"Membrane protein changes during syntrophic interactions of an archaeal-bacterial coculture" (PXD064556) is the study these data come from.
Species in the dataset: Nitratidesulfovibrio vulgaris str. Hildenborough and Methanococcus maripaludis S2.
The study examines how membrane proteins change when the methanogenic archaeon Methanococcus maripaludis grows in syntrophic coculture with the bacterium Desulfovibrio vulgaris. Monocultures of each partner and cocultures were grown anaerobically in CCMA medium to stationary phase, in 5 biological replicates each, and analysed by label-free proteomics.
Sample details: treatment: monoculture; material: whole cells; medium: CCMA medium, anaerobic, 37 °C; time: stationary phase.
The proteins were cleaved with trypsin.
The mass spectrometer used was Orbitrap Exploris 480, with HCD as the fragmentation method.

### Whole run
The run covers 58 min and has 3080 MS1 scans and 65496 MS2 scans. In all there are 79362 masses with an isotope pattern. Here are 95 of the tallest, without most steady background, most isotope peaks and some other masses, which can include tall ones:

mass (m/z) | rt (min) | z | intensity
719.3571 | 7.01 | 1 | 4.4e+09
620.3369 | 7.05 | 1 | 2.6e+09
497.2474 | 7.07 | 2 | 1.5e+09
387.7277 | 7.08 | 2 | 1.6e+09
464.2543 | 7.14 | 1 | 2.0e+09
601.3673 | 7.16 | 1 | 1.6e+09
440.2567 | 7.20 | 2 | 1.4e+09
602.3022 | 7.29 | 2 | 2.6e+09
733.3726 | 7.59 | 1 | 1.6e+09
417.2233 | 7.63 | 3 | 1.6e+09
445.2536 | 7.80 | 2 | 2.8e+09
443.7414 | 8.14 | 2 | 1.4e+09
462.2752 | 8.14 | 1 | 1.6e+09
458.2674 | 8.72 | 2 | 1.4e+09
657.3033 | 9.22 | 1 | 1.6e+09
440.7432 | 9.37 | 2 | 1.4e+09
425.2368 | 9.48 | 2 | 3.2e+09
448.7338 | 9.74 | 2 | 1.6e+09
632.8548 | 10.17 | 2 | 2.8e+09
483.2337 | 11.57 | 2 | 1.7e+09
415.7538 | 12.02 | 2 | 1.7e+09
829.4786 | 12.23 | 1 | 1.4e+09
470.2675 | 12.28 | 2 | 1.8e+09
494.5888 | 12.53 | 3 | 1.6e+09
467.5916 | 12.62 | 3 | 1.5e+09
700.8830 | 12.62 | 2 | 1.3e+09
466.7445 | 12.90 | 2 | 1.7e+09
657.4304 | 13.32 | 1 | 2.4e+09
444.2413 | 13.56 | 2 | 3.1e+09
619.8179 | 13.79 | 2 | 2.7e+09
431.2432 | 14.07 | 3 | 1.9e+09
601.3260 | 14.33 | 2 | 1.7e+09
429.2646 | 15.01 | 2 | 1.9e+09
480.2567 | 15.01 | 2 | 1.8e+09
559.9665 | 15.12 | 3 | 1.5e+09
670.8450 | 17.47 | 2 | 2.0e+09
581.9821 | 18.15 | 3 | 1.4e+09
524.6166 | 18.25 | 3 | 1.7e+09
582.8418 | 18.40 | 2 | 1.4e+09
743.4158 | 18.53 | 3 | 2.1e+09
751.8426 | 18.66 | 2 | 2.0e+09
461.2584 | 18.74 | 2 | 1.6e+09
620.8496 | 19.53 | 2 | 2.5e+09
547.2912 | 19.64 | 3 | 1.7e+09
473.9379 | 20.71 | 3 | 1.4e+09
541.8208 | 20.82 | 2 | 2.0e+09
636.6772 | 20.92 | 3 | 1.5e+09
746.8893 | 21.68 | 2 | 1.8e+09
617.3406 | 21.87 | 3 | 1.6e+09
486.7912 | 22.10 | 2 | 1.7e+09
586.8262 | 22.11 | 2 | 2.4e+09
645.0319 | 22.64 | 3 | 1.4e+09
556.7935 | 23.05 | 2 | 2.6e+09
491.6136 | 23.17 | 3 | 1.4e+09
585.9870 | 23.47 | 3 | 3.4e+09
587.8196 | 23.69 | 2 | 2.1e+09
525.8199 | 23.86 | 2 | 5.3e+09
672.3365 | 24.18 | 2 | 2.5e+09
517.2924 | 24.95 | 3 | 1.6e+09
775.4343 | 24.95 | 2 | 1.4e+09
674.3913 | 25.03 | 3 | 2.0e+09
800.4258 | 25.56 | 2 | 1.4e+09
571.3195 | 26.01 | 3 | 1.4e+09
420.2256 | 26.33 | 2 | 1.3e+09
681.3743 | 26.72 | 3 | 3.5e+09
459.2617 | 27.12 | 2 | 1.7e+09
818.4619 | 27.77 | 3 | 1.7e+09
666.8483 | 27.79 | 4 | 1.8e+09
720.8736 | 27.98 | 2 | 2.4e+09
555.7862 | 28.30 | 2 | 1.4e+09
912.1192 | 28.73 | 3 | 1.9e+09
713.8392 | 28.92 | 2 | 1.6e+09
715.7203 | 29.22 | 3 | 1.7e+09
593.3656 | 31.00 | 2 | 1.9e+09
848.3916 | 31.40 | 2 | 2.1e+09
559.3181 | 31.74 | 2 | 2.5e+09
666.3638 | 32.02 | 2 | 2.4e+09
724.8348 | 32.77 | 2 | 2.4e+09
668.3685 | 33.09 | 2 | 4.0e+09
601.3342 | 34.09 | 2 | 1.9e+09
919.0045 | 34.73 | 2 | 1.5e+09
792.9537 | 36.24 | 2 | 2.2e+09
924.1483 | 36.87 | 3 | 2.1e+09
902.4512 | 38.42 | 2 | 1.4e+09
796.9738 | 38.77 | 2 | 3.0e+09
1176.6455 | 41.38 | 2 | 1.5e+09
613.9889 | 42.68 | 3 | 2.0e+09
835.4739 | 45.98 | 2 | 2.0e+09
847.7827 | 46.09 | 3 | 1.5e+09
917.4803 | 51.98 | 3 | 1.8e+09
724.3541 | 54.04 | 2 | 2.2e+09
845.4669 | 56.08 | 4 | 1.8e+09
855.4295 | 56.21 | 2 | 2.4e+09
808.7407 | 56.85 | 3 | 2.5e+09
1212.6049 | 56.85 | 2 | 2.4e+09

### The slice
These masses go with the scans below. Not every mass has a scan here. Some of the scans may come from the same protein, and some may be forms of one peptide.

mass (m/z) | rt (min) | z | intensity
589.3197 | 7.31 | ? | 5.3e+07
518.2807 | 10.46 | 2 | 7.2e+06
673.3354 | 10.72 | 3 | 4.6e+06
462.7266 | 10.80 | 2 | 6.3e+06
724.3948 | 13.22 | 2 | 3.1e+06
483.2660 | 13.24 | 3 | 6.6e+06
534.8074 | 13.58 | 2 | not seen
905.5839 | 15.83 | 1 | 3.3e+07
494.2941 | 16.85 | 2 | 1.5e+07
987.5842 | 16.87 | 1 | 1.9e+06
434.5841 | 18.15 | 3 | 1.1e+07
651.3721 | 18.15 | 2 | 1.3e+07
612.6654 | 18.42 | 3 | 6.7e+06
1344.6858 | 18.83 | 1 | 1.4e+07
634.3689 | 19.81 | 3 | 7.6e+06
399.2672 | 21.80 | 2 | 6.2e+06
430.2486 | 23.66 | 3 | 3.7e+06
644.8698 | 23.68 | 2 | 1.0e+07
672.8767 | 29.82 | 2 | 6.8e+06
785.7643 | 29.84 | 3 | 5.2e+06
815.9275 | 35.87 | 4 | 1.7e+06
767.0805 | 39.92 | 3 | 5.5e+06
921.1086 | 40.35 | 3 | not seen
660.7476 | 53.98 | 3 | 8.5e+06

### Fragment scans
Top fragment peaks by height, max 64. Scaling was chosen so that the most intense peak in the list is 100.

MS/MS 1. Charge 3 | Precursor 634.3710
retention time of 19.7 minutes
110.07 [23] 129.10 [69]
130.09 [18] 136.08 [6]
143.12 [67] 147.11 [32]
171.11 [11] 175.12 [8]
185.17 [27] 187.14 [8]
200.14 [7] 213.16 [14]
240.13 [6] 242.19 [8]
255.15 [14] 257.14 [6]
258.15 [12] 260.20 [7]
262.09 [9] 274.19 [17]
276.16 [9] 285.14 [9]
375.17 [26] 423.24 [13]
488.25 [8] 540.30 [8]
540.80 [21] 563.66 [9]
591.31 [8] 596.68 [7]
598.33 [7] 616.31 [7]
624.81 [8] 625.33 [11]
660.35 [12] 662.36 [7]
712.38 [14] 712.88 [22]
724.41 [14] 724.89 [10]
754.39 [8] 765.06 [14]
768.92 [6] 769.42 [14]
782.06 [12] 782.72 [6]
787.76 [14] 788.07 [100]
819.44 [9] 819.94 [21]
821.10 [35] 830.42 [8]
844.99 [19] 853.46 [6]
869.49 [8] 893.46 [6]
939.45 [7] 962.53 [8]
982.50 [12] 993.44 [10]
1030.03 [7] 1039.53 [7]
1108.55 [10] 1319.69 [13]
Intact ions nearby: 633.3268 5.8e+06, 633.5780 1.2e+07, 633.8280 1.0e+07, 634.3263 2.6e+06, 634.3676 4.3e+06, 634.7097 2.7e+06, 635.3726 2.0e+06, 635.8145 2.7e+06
Suggested sequence: LVLKKPIESFKNDELK, very likely, 90%
Peak assignments:
- y(1)-H2O, 129.10
- y(1)-NH3, 130.09
- y(1), 147.11
- a(2), 185.17
- b(2), 213.16
- y(2)-H2O, 242.19
- y(2), 260.20
- y(14)+++, 563.66
- y(15)+++, 596.68
- y(11)++, 660.35
- y(12)++, 724.41
- y(14)++, 844.99
- b(15)-NH3++, 869.49
- y(11), 1319.69

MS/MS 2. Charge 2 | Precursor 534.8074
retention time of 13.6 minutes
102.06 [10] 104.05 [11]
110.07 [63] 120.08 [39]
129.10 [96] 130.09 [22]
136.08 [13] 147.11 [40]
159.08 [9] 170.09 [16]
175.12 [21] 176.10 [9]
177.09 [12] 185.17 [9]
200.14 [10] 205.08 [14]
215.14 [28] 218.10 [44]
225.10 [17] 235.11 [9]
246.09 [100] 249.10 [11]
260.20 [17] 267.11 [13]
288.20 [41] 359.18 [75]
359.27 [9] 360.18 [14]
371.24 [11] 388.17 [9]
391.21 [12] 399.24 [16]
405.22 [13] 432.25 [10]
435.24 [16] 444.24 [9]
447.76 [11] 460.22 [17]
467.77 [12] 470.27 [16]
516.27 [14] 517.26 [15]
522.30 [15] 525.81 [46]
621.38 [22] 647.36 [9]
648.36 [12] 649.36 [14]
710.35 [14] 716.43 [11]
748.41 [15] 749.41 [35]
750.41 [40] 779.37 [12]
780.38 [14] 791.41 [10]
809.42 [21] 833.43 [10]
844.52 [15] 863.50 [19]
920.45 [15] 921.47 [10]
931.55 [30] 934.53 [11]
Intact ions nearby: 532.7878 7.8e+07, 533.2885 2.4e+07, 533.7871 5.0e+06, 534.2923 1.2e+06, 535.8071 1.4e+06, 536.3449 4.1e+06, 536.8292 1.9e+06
Suggested sequence: HSKIEDVLK, near certain, 99%
Peak assignments:
- imm. E, 102.06
- imm. H, 110.07
- y(1)-H2O, 129.10
- y(1)-NH3, 130.09
- y(1), 147.11
- b(2), 225.10
- y(2), 260.20
- y(3), 359.27
- b(7)++, 405.22
- prec-H2O++, 525.81
- b(6), 710.35
- y(6), 716.43
- b(7)-H2O, 791.41
- b(7), 809.42
- y(7), 844.52
- y(8), 931.55

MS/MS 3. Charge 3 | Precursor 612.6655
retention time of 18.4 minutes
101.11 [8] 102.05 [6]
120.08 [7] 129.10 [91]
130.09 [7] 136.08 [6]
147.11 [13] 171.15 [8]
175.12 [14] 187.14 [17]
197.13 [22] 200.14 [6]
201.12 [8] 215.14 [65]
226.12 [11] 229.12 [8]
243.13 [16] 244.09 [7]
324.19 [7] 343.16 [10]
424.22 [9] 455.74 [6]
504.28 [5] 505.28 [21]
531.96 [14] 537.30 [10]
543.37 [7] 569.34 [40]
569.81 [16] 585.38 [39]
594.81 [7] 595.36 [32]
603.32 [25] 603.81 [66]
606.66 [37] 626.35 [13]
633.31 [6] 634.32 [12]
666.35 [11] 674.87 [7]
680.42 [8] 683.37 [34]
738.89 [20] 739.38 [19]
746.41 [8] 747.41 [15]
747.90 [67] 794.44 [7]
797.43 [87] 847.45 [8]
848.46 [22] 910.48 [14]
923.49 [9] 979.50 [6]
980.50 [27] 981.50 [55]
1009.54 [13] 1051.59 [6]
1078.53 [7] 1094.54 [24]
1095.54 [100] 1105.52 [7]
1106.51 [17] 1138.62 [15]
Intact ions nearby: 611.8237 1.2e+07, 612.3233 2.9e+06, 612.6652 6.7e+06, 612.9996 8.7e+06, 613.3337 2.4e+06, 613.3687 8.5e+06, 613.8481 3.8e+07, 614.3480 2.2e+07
Suggested sequence: EIVENISKEKELGGYK, near certain, 99%
Peak assignments:
- imm. K, 101.11
- a(1), 102.05
- y(1)-H2O, 129.10
- y(1)-NH3, 130.09
- imm. Y, 136.08
- y(1), 147.11
- a(2), 215.14
- b(2), 243.13
- b(3)-H2O, 324.19
- internal VEN, 343.16
- y(4), 424.22
- y(14)+++, 531.96
- y(5), 537.30
- y(10)++, 569.81
- prec-H2O+++, 606.66
- y(11)++, 626.35
- y(6), 666.35
- y(12)-NH3++, 674.87
- y(12)++, 683.37
- y(13)-H2O++, 738.89
- y(13)-NH3++, 739.38
- y(13)++, 747.90
- y(7), 794.44
- y(14)++, 797.43
- y(8), 923.49
- y(9), 1051.59
- y(10), 1138.62

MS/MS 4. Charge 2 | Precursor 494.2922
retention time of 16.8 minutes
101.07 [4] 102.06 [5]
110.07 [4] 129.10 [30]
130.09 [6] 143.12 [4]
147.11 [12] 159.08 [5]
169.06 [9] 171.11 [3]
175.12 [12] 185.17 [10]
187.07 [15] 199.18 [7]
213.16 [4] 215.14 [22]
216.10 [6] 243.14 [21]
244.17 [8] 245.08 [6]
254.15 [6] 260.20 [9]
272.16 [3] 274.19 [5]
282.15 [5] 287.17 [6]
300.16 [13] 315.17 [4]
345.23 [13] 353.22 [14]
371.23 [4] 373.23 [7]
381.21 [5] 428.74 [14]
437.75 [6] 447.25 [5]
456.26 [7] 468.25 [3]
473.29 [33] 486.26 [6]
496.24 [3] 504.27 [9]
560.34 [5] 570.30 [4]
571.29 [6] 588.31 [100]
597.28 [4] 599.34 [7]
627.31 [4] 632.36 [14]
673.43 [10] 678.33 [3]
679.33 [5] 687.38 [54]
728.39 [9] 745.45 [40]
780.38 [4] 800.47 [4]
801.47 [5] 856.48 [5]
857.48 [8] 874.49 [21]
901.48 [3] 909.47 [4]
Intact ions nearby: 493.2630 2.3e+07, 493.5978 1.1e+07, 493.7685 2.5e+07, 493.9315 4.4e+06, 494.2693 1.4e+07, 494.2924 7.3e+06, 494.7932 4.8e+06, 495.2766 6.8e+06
Suggested sequence: IEIKDELK, near certain, 98%
Peak assignments:
- imm. E, 102.06
- y(1)-H2O, 129.10
- y(1)-NH3, 130.09
- y(1), 147.11
- a(2), 215.14
- b(2), 243.14
- y(2), 260.20
- y(3)-H2O, 371.23
- y(6)++, 373.23
- y(7)-H2O++, 428.74
- y(7)++, 437.75
- y(4)-H2O, 486.26
- y(4), 504.27
- b(5), 599.34
- y(5), 632.36
- b(6), 728.39
- y(6), 745.45
- y(7)-H2O, 856.48
- y(7), 874.49
Likely interfering peptide: EGLVDQAVR, 2+, precursor 493.77. Ions: y(1) 175.12, b(2) 187.07, y(2) 274.19, b(3) 300.16, y(3) 345.23, y(4) 473.29, y(5) 588.31, y(6) 687.38, y(7) 800.47

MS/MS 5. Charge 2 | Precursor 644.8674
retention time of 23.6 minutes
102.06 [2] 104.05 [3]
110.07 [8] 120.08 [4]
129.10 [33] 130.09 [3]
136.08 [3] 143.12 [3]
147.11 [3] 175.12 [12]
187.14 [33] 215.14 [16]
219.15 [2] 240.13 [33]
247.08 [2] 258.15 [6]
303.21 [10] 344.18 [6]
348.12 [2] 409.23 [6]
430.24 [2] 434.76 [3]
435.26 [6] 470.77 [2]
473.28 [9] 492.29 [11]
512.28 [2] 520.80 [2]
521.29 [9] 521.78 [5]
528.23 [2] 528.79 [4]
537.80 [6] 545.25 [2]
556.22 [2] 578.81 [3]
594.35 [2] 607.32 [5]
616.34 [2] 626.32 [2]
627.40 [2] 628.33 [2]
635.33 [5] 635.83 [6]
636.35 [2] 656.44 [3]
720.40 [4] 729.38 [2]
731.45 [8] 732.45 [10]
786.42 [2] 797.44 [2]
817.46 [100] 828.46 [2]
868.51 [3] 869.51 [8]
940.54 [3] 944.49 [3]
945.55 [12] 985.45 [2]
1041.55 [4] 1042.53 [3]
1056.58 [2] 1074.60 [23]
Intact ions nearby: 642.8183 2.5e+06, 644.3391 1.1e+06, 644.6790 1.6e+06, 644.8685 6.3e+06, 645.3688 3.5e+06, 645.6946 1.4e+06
Suggested sequence: TIEKPIDFVAR, near certain, 99%
Peak assignments:
- imm. E, 102.06
- imm. F, 120.08
- y(1), 175.12
- a(2), 187.14
- b(2), 215.14
- internal EK-H2O, 240.13
- internal EK, 258.15
- b(3), 344.18
- y(7)++, 409.23
- y(8)++, 473.28
- y(4), 492.29
- y(9)-H2O++, 528.79
- y(9)++, 537.80
- y(10)++, 594.35
- y(5), 607.32
- prec-NH3++, 636.35
- y(6), 720.40
- b(7), 797.44
- y(7), 817.46
- y(8), 945.55
- y(9)-H2O, 1056.58
- y(9), 1074.60

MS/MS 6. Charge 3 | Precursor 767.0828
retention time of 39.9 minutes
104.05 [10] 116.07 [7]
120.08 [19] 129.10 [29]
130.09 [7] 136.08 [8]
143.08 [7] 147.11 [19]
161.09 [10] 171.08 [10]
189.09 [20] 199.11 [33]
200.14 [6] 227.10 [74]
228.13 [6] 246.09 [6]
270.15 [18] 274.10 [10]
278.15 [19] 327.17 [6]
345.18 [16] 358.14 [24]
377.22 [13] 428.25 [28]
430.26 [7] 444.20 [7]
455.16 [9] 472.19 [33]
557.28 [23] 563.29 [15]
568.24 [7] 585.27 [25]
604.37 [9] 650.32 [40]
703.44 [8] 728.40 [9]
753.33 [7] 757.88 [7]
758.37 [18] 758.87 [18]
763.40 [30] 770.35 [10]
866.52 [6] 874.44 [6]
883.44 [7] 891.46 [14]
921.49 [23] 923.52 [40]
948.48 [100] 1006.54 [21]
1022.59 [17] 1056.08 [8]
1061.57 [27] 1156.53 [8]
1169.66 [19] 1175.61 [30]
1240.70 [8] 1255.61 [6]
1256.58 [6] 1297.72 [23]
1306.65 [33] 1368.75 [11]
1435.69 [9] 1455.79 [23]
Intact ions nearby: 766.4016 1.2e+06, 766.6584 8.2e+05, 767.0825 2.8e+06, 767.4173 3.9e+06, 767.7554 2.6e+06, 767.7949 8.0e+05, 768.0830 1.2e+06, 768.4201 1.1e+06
Suggested sequence: STVGLGDTISAGAFVGYVSELKK, near certain, 99%
Peak assignments:
- imm. F, 120.08
- y(1)-H2O, 129.10
- y(1)-NH3, 130.09
- imm. Y, 136.08
- y(1), 147.11
- a(2), 161.09
- b(2)-H2O, 171.08
- b(2), 189.09
- internal GLG, 228.13
- b(3)-H2O, 270.15
- internal GDT, 274.10
- b(4)-H2O, 327.17
- b(4), 345.18
- y(5), 604.37
- y(6), 703.44
- y(14)++, 728.40
- y(18)++, 921.49
- y(8), 923.52
- y(20)++, 1006.54
- y(9), 1022.59
- y(21)++, 1056.08
- y(10), 1169.66
- y(11), 1240.70
- y(12), 1297.72
- y(13), 1368.75
- y(14), 1455.79

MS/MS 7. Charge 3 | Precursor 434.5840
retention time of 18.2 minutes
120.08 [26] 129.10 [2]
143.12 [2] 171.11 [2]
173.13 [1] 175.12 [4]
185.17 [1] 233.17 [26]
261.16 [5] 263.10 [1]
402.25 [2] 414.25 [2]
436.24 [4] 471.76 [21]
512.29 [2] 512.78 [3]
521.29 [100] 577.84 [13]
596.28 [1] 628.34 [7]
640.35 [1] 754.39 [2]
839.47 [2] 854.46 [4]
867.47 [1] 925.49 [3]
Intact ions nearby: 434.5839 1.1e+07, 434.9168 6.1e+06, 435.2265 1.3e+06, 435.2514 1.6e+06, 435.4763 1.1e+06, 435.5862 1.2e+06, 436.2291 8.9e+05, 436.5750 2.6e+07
Suggested sequence: FIVASRPENLR, near certain, 99%
Peak assignments:
- imm. F, 120.08
- internal VA-CO, 143.12
- internal VA, 171.11
- y(1), 175.12
- a(2), 233.17
- b(2), 261.16
- y(3), 402.25
- internal VASR, 414.25
- y(7)++, 436.24
- y(8)++, 471.76
- y(9)-H2O++, 512.29
- y(9)-NH3++, 512.78
- y(9)++, 521.29
- y(10)++, 577.84
- y(5), 628.34
- y(7)-NH3, 854.46
- y(8)-NH3, 925.49

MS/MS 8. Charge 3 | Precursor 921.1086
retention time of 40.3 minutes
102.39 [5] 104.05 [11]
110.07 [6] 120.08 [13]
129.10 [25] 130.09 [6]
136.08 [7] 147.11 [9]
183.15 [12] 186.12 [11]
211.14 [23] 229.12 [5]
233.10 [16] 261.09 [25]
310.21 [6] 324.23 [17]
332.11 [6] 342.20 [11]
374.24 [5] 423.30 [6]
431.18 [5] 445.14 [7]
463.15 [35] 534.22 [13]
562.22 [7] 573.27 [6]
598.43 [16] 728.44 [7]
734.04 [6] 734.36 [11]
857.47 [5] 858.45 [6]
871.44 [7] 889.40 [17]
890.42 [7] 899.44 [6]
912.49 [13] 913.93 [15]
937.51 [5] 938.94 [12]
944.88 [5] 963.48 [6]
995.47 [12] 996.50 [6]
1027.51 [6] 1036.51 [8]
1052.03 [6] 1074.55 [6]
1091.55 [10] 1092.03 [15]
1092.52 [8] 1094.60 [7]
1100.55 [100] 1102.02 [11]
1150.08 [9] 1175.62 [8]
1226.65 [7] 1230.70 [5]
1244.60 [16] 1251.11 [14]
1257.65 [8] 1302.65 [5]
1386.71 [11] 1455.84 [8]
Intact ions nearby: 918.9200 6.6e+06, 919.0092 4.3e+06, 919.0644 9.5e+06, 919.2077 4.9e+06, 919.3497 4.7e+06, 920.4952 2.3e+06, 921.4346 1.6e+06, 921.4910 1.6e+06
Suggested sequence: no peptide assigned

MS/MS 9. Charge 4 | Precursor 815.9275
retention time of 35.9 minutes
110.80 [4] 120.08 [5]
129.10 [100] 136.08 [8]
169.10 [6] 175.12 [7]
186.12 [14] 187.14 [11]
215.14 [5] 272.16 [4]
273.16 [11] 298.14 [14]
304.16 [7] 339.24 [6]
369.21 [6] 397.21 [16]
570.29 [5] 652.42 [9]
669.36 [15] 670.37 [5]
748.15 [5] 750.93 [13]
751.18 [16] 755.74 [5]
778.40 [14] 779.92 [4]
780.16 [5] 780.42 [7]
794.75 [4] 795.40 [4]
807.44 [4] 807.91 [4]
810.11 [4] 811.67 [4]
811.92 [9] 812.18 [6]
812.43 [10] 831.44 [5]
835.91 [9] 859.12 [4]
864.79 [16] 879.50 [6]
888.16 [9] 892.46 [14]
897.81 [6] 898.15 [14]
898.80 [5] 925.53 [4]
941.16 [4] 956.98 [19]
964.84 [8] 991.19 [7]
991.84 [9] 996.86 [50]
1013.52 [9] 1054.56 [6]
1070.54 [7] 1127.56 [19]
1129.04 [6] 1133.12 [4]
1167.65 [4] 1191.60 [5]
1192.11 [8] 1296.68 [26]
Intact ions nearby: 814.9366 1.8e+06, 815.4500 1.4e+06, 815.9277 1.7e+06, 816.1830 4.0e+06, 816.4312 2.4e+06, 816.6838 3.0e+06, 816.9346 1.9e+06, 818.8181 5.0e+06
Suggested sequence: SGKPAEVPLKNNLEIDTFLNRLTYNEER, very likely, 90%
Peak assignments:
- imm. F, 120.08
- imm. Y, 136.08
- internal PA, 169.10
- y(1), 175.12
- internal GK, 186.12
- internal LT-CO, 187.14
- internal LT, 215.14
- b(3), 273.16
- internal PAE, 298.14
- y(2), 304.16
- internal PLK, 339.24
- internal PAEV, 397.21
- b(6), 570.29
- b(7), 669.36
- y(12)++, 778.40
- y(26)++++, 779.92
- y(19)+++, 794.75
- prec-NH3++++, 811.67
- prec-NH3++++ iso1, 811.92
- prec-NH3++++ iso2, 812.18
- prec-NH3++++ iso3, 812.43
- y(13)++, 835.91
- y(21)+++, 864.79
- b(9), 879.50
- y(14)++, 892.46
- y(22)+++, 897.81
- y(22)+++ iso1, 898.15
- y(15)++, 956.98
- y(25)+++, 996.86
- y(16)++, 1013.52
- y(17)++, 1070.54
- y(18)++, 1127.56
- y(19)++, 1191.60
- y(19)++ iso1, 1192.11
- y(21)++, 1296.68

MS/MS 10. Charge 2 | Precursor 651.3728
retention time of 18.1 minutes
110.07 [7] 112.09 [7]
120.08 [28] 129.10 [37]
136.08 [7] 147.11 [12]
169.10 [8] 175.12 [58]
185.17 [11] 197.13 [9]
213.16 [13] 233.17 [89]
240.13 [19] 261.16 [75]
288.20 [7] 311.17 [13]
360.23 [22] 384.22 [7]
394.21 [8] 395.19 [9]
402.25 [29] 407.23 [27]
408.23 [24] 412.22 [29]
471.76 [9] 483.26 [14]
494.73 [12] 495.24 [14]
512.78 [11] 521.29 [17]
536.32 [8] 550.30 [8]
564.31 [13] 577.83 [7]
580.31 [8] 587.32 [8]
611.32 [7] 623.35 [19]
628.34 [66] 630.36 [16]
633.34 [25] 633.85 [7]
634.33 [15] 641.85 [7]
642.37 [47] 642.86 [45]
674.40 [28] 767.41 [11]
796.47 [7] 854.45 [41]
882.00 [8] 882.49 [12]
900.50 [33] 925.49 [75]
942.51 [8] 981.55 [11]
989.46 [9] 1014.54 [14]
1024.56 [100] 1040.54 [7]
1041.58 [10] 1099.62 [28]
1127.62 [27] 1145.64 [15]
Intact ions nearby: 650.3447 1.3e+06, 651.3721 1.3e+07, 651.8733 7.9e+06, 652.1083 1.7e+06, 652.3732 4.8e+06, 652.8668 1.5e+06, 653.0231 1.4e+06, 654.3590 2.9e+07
The same neutral mass as scan 7, at another charge and at about the same time. Shared peaks include scan 7's b(2), y(1), y(3), y(5), y(8)++, y(9)++ and y(10)++.
Suggested sequence: FIVASRPENLR, near certain, 99%
Peak assignments:
- imm. R-NH3, 112.09
- imm. F, 120.08
- y(1), 175.12
- internal IV-CO, 185.17
- internal IV, 213.16
- a(2), 233.17
- b(2), 261.16
- y(2), 288.20
- b(3), 360.23
- y(3), 402.25
- y(8)++, 471.76
- y(9)-NH3++, 512.78
- y(9)++, 521.29
- b(10)++, 564.31
- y(10)++, 577.83
- y(5)-NH3, 611.32
- y(5), 628.34
- prec-H2O++, 642.37
- prec-NH3++, 642.86
- b(6), 674.40
- y(6)-NH3, 767.41
- y(7)-NH3, 854.45
- b(8)-H2O, 882.49
- b(8), 900.50
- y(8)-NH3, 925.49
- y(8), 942.51
- b(9), 1014.54
- y(9)-NH3, 1024.56
- y(9), 1041.58
- a(10), 1099.62
- b(10), 1127.62

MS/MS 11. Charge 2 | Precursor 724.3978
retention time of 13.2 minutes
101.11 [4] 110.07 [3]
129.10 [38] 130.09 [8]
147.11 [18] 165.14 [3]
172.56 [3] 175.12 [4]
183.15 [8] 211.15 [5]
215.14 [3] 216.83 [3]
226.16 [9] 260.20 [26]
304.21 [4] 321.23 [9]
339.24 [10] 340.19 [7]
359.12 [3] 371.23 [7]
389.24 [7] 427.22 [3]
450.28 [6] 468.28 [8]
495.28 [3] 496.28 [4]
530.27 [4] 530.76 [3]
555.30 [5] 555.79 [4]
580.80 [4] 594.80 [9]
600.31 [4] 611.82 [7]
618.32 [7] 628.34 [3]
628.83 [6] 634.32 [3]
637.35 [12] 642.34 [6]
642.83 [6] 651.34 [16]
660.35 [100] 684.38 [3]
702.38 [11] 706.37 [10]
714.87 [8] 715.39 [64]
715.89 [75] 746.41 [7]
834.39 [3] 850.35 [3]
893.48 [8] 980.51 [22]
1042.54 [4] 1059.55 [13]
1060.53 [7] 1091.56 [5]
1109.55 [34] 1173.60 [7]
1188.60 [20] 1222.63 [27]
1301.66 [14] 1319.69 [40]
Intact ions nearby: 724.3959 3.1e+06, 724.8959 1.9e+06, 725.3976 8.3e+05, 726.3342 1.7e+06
Relative to scan 1, the neutral mass is about 453.31 Da lighter. The peaks in common include scan 1's y(1), y(2), y(11) and y(11)++.
Suggested sequence: KPIESFKNDELK, near certain, 99%
Peak assignments:
- a(1), 101.11
- y(1)-H2O, 129.10
- y(1)-NH3, 130.09
- y(1), 147.11
- internal PI-CO, 183.15
- internal PI, 211.15
- b(2), 226.16
- y(2), 260.20
- b(3)-H2O, 321.23
- b(3), 339.24
- internal PIE, 340.19
- internal NDE, 359.12
- y(3)-H2O, 371.23
- y(3), 389.24
- internal PIES, 427.22
- b(4)-H2O, 450.28
- b(4), 468.28
- b(9)++, 530.27
- b(10)++, 594.80
- y(5)-H2O, 600.31
- y(10)++, 611.82
- y(5), 618.32
- b(11)-H2O++, 642.34
- b(11)-NH3++, 642.83
- b(11)++, 651.34
- y(11)++, 660.35
- b(6), 702.38
- prec-H2O++, 715.39
- prec-NH3++, 715.89
- y(6), 746.41
- y(7), 893.48
- y(8), 980.51
- b(9)-NH3, 1042.54
- b(9), 1059.55
- y(9), 1109.55
- b(10), 1188.60
- y(10), 1222.63
- b(11), 1301.66
- y(11), 1319.69

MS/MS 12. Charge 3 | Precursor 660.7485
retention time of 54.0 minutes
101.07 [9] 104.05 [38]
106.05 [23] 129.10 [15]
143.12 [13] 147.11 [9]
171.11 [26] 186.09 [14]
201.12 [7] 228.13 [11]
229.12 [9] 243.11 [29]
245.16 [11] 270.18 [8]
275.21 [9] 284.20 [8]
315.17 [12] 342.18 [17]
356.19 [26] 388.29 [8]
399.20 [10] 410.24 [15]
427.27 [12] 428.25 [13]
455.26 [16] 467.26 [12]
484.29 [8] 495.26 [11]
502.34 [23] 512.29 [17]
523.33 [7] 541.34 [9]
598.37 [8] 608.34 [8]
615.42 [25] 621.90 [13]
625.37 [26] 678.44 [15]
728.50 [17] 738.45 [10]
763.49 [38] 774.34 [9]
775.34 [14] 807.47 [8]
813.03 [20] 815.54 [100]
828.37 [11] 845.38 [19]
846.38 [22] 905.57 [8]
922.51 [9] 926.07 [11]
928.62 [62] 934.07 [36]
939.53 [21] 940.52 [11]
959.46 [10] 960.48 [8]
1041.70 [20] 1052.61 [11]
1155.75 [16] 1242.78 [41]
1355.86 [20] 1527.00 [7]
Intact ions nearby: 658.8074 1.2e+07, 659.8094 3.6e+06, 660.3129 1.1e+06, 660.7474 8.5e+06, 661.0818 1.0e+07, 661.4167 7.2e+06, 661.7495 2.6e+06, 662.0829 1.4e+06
Suggested sequence: IGGQVGIISNLLSILNLKK, near certain, 99%
Peak assignments:
- imm. Q, 101.07
- y(1)-H2O, 129.10
- a(2), 143.12
- y(1), 147.11
- b(2), 171.11
- internal GQ, 186.09
- internal IS, 201.12
- b(3), 228.13
- internal GGQ, 243.11
- internal VGI, 270.18
- y(2), 275.21
- internal GII, 284.20
- internal ISN, 315.17
- b(4), 356.19
- y(3), 388.29
- a(5), 427.27
- internal IISN, 428.25
- b(5), 455.26
- a(6), 484.29
- b(6)-NH3, 495.26
- y(4), 502.34
- b(6), 512.29
- b(7)-NH3, 608.34
- y(5), 615.42
- y(11)++, 621.90
- b(7), 625.37
- y(12)++, 678.44
- y(6), 728.50
- b(8), 738.45
- y(14)++, 763.49
- b(9)-H2O, 807.47
- y(15)++, 813.03
- y(7), 815.54
- y(17)++, 905.57
- b(10)-NH3, 922.51
- y(8), 928.62
- y(18)++, 934.07
- b(10), 939.53
- y(9), 1041.70
- b(11), 1052.61
- y(10), 1155.75
- y(11), 1242.78
- y(12), 1355.86

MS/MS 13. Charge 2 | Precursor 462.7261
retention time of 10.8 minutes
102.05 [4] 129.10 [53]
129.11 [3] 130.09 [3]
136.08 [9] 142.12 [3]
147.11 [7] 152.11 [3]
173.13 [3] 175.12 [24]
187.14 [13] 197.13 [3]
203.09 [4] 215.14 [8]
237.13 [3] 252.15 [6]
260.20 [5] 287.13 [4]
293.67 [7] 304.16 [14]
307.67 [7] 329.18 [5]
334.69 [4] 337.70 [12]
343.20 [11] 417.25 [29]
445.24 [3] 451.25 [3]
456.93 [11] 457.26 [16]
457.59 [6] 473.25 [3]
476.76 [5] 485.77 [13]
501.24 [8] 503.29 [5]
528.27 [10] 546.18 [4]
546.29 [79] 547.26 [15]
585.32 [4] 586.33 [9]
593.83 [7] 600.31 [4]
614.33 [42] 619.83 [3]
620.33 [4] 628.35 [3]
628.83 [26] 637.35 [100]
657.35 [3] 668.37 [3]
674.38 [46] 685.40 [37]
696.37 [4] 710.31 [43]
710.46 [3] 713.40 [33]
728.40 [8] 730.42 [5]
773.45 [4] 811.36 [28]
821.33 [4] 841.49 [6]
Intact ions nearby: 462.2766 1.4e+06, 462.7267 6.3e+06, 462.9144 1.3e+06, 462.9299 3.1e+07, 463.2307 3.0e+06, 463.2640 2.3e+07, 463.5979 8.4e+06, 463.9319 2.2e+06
Suggested sequence: LTYNEER, very likely, 90%
Peak assignments:
- imm. E, 102.05
- imm. R, 129.11
- imm. Y, 136.08
- y(1), 175.12
- a(2), 187.14
- b(2)-H2O, 197.13
- b(2), 215.14
- y(2)-NH3, 287.13
- y(2), 304.16
- y(5), 710.31
- y(6), 811.36
Likely interfering peptide: ISREQVKEIER, 3+, precursor 462.93. Ions: y(3) 417.25, y(4) 546.29, b(5) 614.33, y(5) 674.38, b(6) 713.40, b(7) 841.49

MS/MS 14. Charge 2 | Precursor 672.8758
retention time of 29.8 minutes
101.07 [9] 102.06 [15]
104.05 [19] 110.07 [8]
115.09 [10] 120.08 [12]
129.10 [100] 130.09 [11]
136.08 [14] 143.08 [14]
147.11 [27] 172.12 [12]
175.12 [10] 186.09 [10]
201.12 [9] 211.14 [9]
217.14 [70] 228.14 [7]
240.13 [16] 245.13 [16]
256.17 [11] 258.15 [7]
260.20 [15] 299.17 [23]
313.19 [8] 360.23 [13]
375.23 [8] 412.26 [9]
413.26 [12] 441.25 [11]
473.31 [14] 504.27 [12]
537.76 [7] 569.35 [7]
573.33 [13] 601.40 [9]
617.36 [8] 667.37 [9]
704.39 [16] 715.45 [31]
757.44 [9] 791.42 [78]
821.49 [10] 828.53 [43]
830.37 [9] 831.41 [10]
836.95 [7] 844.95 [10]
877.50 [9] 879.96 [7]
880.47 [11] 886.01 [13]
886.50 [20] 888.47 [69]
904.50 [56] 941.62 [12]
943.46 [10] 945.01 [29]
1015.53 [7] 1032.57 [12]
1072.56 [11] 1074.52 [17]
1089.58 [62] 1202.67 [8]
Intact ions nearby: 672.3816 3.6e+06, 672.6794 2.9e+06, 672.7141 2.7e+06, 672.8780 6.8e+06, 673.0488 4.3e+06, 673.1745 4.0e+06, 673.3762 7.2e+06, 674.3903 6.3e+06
Suggested sequence: AALGQISSIEDLK, near certain, 99%
Peak assignments:
- imm. Q, 101.07
- imm. E, 102.06
- a(2), 115.09
- y(1)-H2O, 129.10
- y(1)-NH3, 130.09
- b(2), 143.08
- y(1), 147.11
- b(3), 256.17
- y(2), 260.20
- internal LGQ, 299.17
- b(4), 313.19
- y(3), 375.23
- internal LGQI, 412.26
- b(5), 441.25
- y(4), 504.27
- y(5), 617.36
- y(6), 704.39
- y(7), 791.42
- y(8), 904.50
- y(9)-NH3, 1015.53
- y(9), 1032.57
- y(10)-NH3, 1072.56
- y(10), 1089.58
- y(11), 1202.67

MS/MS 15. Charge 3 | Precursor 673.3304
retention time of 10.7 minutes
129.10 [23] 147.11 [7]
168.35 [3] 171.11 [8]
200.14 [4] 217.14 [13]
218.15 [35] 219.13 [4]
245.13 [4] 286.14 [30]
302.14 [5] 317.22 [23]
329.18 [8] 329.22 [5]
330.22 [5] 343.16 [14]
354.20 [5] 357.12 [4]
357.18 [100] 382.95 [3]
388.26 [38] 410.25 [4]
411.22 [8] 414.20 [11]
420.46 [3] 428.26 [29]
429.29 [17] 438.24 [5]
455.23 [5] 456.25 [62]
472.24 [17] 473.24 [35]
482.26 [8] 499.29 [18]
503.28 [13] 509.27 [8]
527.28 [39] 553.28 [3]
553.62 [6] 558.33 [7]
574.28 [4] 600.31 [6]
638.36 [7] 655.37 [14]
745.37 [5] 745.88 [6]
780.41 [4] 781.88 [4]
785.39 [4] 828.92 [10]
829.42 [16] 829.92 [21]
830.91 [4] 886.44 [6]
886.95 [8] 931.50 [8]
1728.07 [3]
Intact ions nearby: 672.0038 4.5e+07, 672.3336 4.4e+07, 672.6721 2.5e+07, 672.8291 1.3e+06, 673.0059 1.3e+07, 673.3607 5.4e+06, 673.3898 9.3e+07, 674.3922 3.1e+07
Suggested sequence: no reliable match

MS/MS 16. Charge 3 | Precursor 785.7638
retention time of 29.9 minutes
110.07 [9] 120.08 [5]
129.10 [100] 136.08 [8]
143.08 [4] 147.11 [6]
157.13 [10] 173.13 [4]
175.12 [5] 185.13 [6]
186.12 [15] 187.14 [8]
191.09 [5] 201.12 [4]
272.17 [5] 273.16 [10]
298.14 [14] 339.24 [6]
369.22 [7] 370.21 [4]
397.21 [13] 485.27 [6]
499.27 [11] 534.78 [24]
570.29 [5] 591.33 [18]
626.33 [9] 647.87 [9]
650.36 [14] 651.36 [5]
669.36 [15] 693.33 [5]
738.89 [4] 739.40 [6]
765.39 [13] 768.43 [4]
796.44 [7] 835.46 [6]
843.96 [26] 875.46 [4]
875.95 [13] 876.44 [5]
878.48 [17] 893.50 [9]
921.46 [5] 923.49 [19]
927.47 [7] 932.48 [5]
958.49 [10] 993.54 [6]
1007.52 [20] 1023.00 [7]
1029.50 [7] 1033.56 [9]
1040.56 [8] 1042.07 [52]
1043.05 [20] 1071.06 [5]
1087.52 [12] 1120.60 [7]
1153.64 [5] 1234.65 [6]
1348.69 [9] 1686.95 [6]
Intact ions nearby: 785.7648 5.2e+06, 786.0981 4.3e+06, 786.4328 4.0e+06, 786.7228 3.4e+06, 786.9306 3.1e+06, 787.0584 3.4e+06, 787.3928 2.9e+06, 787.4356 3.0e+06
Compared with scan 9, the neutral mass is about 905.41 Da lighter. The peaks in common include scan 9's b(3), b(6), b(7) and y(1). Shifted by that mass, divided by the ion's charge: that scan's y(19)++ to 738.89 (y(12)++ here), y(21)++ to 843.96 (y(14)++ here).
Suggested sequence: SGKPAEVPLKNNLEIDTFLNR, near certain, 99%
Peak assignments:
- imm. F, 120.08
- y(1), 175.12
- b(3), 273.16
- internal PAE, 298.14
- internal PLK, 339.24
- b(4), 370.21
- internal PAEV, 397.21
- b(6), 570.29
- y(5), 650.36
- b(7), 669.36
- y(12)++, 738.89
- b(14)++, 739.40
- y(6), 765.39
- y(14)-NH3++, 835.46
- y(14)++, 843.96
- y(7), 878.48
- y(15)++, 893.50
- y(17)++, 993.54
- y(8), 1007.52
- y(18)-NH3++, 1033.56
- y(18)++, 1042.07
- y(9), 1120.60
- y(10), 1234.65
- y(11), 1348.69

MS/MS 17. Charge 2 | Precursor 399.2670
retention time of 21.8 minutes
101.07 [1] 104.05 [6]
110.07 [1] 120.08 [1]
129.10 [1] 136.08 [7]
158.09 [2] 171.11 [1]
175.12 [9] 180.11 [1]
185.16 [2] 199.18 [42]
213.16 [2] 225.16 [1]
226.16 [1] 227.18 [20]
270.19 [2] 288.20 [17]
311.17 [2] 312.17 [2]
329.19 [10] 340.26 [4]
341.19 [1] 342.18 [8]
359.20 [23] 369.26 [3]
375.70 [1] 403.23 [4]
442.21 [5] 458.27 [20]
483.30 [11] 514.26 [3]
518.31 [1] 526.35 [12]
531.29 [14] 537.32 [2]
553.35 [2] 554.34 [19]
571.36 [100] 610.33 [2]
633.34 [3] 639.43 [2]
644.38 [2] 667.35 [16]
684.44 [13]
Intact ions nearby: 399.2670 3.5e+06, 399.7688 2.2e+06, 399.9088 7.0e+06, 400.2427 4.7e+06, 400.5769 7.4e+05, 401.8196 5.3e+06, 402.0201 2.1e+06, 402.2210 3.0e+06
Suggested sequence: IILVPSR, near certain, 99%
Peak assignments:
- y(1)-NH3, 158.09
- y(1), 175.12
- internal LV-CO, 185.16
- a(2), 199.18
- internal LV, 213.16
- b(2), 227.18
- b(3), 340.26
- y(3)-H2O, 341.19
- y(3)-NH3, 342.18
- y(3), 359.20
- y(4), 458.27
- y(5)-H2O, 553.35
- y(5), 571.36
- y(6), 684.44
Likely interfering peptide: RLVNALQDIR, 3+, precursor 399.91. Ions: b(2) 270.19, y(2) 288.20, b(3) 369.26, y(3) 403.23, b(4) 483.30, y(4) 531.29, b(5) 554.34, y(5) 644.38

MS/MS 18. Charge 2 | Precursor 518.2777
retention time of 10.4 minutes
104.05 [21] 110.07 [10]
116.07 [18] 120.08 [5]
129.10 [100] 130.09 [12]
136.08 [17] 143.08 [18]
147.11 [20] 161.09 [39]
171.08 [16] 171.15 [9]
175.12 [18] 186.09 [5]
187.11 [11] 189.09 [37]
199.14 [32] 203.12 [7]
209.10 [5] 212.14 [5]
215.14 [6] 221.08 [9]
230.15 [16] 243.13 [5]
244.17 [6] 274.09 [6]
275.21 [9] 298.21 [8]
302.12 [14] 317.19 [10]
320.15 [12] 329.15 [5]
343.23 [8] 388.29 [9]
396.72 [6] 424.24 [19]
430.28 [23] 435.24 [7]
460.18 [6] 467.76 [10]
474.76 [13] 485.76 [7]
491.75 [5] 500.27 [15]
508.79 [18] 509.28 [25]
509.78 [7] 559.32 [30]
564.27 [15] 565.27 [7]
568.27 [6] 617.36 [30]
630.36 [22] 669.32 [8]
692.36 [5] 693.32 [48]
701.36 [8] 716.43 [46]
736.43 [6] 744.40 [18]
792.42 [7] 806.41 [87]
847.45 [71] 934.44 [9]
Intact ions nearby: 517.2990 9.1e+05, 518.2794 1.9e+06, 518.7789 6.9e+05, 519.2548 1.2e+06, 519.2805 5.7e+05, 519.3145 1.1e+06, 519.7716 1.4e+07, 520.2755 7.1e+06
Suggested sequence: TKIEEYPR, near certain, 99%
Peak assignments:
- imm. Y, 136.08
- y(1), 175.12
- b(2)-H2O, 212.14
- b(2), 230.15
- b(3), 343.23
- y(3), 435.24
- y(7)++, 467.76
- internal KIEE, 500.27
- y(4), 564.27
- y(5), 693.32
- y(6), 806.41

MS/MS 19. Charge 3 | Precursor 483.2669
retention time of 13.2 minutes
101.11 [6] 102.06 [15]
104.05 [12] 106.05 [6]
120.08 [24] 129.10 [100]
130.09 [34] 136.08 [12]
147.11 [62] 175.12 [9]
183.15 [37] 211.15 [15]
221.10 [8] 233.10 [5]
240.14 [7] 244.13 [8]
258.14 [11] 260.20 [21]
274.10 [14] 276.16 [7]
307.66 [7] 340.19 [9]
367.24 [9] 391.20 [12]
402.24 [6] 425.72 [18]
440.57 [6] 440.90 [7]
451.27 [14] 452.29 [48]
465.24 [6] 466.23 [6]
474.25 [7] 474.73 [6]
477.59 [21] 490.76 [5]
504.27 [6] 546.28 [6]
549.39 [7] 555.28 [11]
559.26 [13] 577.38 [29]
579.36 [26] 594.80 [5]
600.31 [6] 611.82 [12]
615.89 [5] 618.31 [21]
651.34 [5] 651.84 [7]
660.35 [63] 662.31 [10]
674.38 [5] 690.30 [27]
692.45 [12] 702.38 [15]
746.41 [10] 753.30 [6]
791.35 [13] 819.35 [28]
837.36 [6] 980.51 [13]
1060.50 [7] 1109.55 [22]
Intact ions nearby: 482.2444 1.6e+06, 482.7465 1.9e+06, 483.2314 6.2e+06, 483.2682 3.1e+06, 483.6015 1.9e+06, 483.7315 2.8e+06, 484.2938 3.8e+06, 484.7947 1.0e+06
The same neutral mass as scan 11, at another charge and at about the same time. The peaks in common include that scan's y(1), y(2), y(5), y(6), y(8), y(9), y(10)++ and y(11)++.
Suggested sequence: KPIESFKNDELK, near certain, 99%
Peak assignments:
- a(1), 101.11
- imm. E, 102.06
- imm. F, 120.08
- y(1)-H2O, 129.10
- y(1)-NH3, 130.09
- y(1), 147.11
- y(2), 260.20
- internal PIE, 340.19
- y(11)+++, 440.57
- y(11)+++ iso1, 440.90
- prec-NH3+++, 477.59
- y(8)++, 490.76
- y(4), 504.27
- y(9)-H2O++, 546.28
- y(9)++, 555.28
- b(10)++, 594.80
- y(5)-H2O, 600.31
- y(10)++, 611.82
- y(5), 618.31
- b(11)++, 651.34
- y(11)-NH3++, 651.84
- y(11)++, 660.35
- b(6), 702.38
- y(6), 746.41
- y(8), 980.51
- y(9), 1109.55

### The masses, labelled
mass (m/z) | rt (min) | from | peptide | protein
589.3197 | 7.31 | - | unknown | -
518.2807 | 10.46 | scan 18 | TKIEEYPR | pfkC
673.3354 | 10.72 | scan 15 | unknown | -
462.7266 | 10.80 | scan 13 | LTYNEER | pfkC
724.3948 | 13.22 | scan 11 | KPIESFKNDELK | pfkC
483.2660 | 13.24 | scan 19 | KPIESFKNDELK | pfkC
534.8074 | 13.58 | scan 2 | HSKIEDVLK | pfkC
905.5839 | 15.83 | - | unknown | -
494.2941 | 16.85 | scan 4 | IEIKDELK | pfkC
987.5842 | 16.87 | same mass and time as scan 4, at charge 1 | IEIKDELK | pfkC
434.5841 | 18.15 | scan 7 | FIVASRPENLR | pfkC
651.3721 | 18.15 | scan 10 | FIVASRPENLR | pfkC
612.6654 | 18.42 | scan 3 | EIVENISKEKELGGYK | pfkC
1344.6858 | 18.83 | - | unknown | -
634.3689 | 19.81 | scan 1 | LVLKKPIESFKNDELK | pfkC
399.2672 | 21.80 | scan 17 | IILVPSR | pfkC
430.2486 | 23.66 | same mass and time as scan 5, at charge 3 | TIEKPIDFVAR | pfkC
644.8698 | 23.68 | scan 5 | TIEKPIDFVAR | pfkC
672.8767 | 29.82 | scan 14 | AALGQISSIEDLK | pfkC
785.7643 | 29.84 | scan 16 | SGKPAEVPLKNNLEIDTFLNR | pfkC
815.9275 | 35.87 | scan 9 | SGKPAEVPLKNNLEIDTFLNRLTYNEER | pfkC
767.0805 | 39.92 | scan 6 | STVGLGDTISAGAFVGYVSELKK | pfkC
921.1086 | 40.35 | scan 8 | unknown | -
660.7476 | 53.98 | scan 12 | IGGQVGIISNLLSILNLKK | pfkC

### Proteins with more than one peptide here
- Scans 1, 2, 3, 4, 5, 6, 7, 9, 10, 11, 12, 13, 14, 16, 17, 18 and 19: 15 peptides of ADP-specific phosphofructokinase (pfkC, Q6LXQ3). These scans cover residues 49-67, 74-120, 152-167, 195-213, 320-328, 380-392, 408-430 and 437-459 of its 463 residues.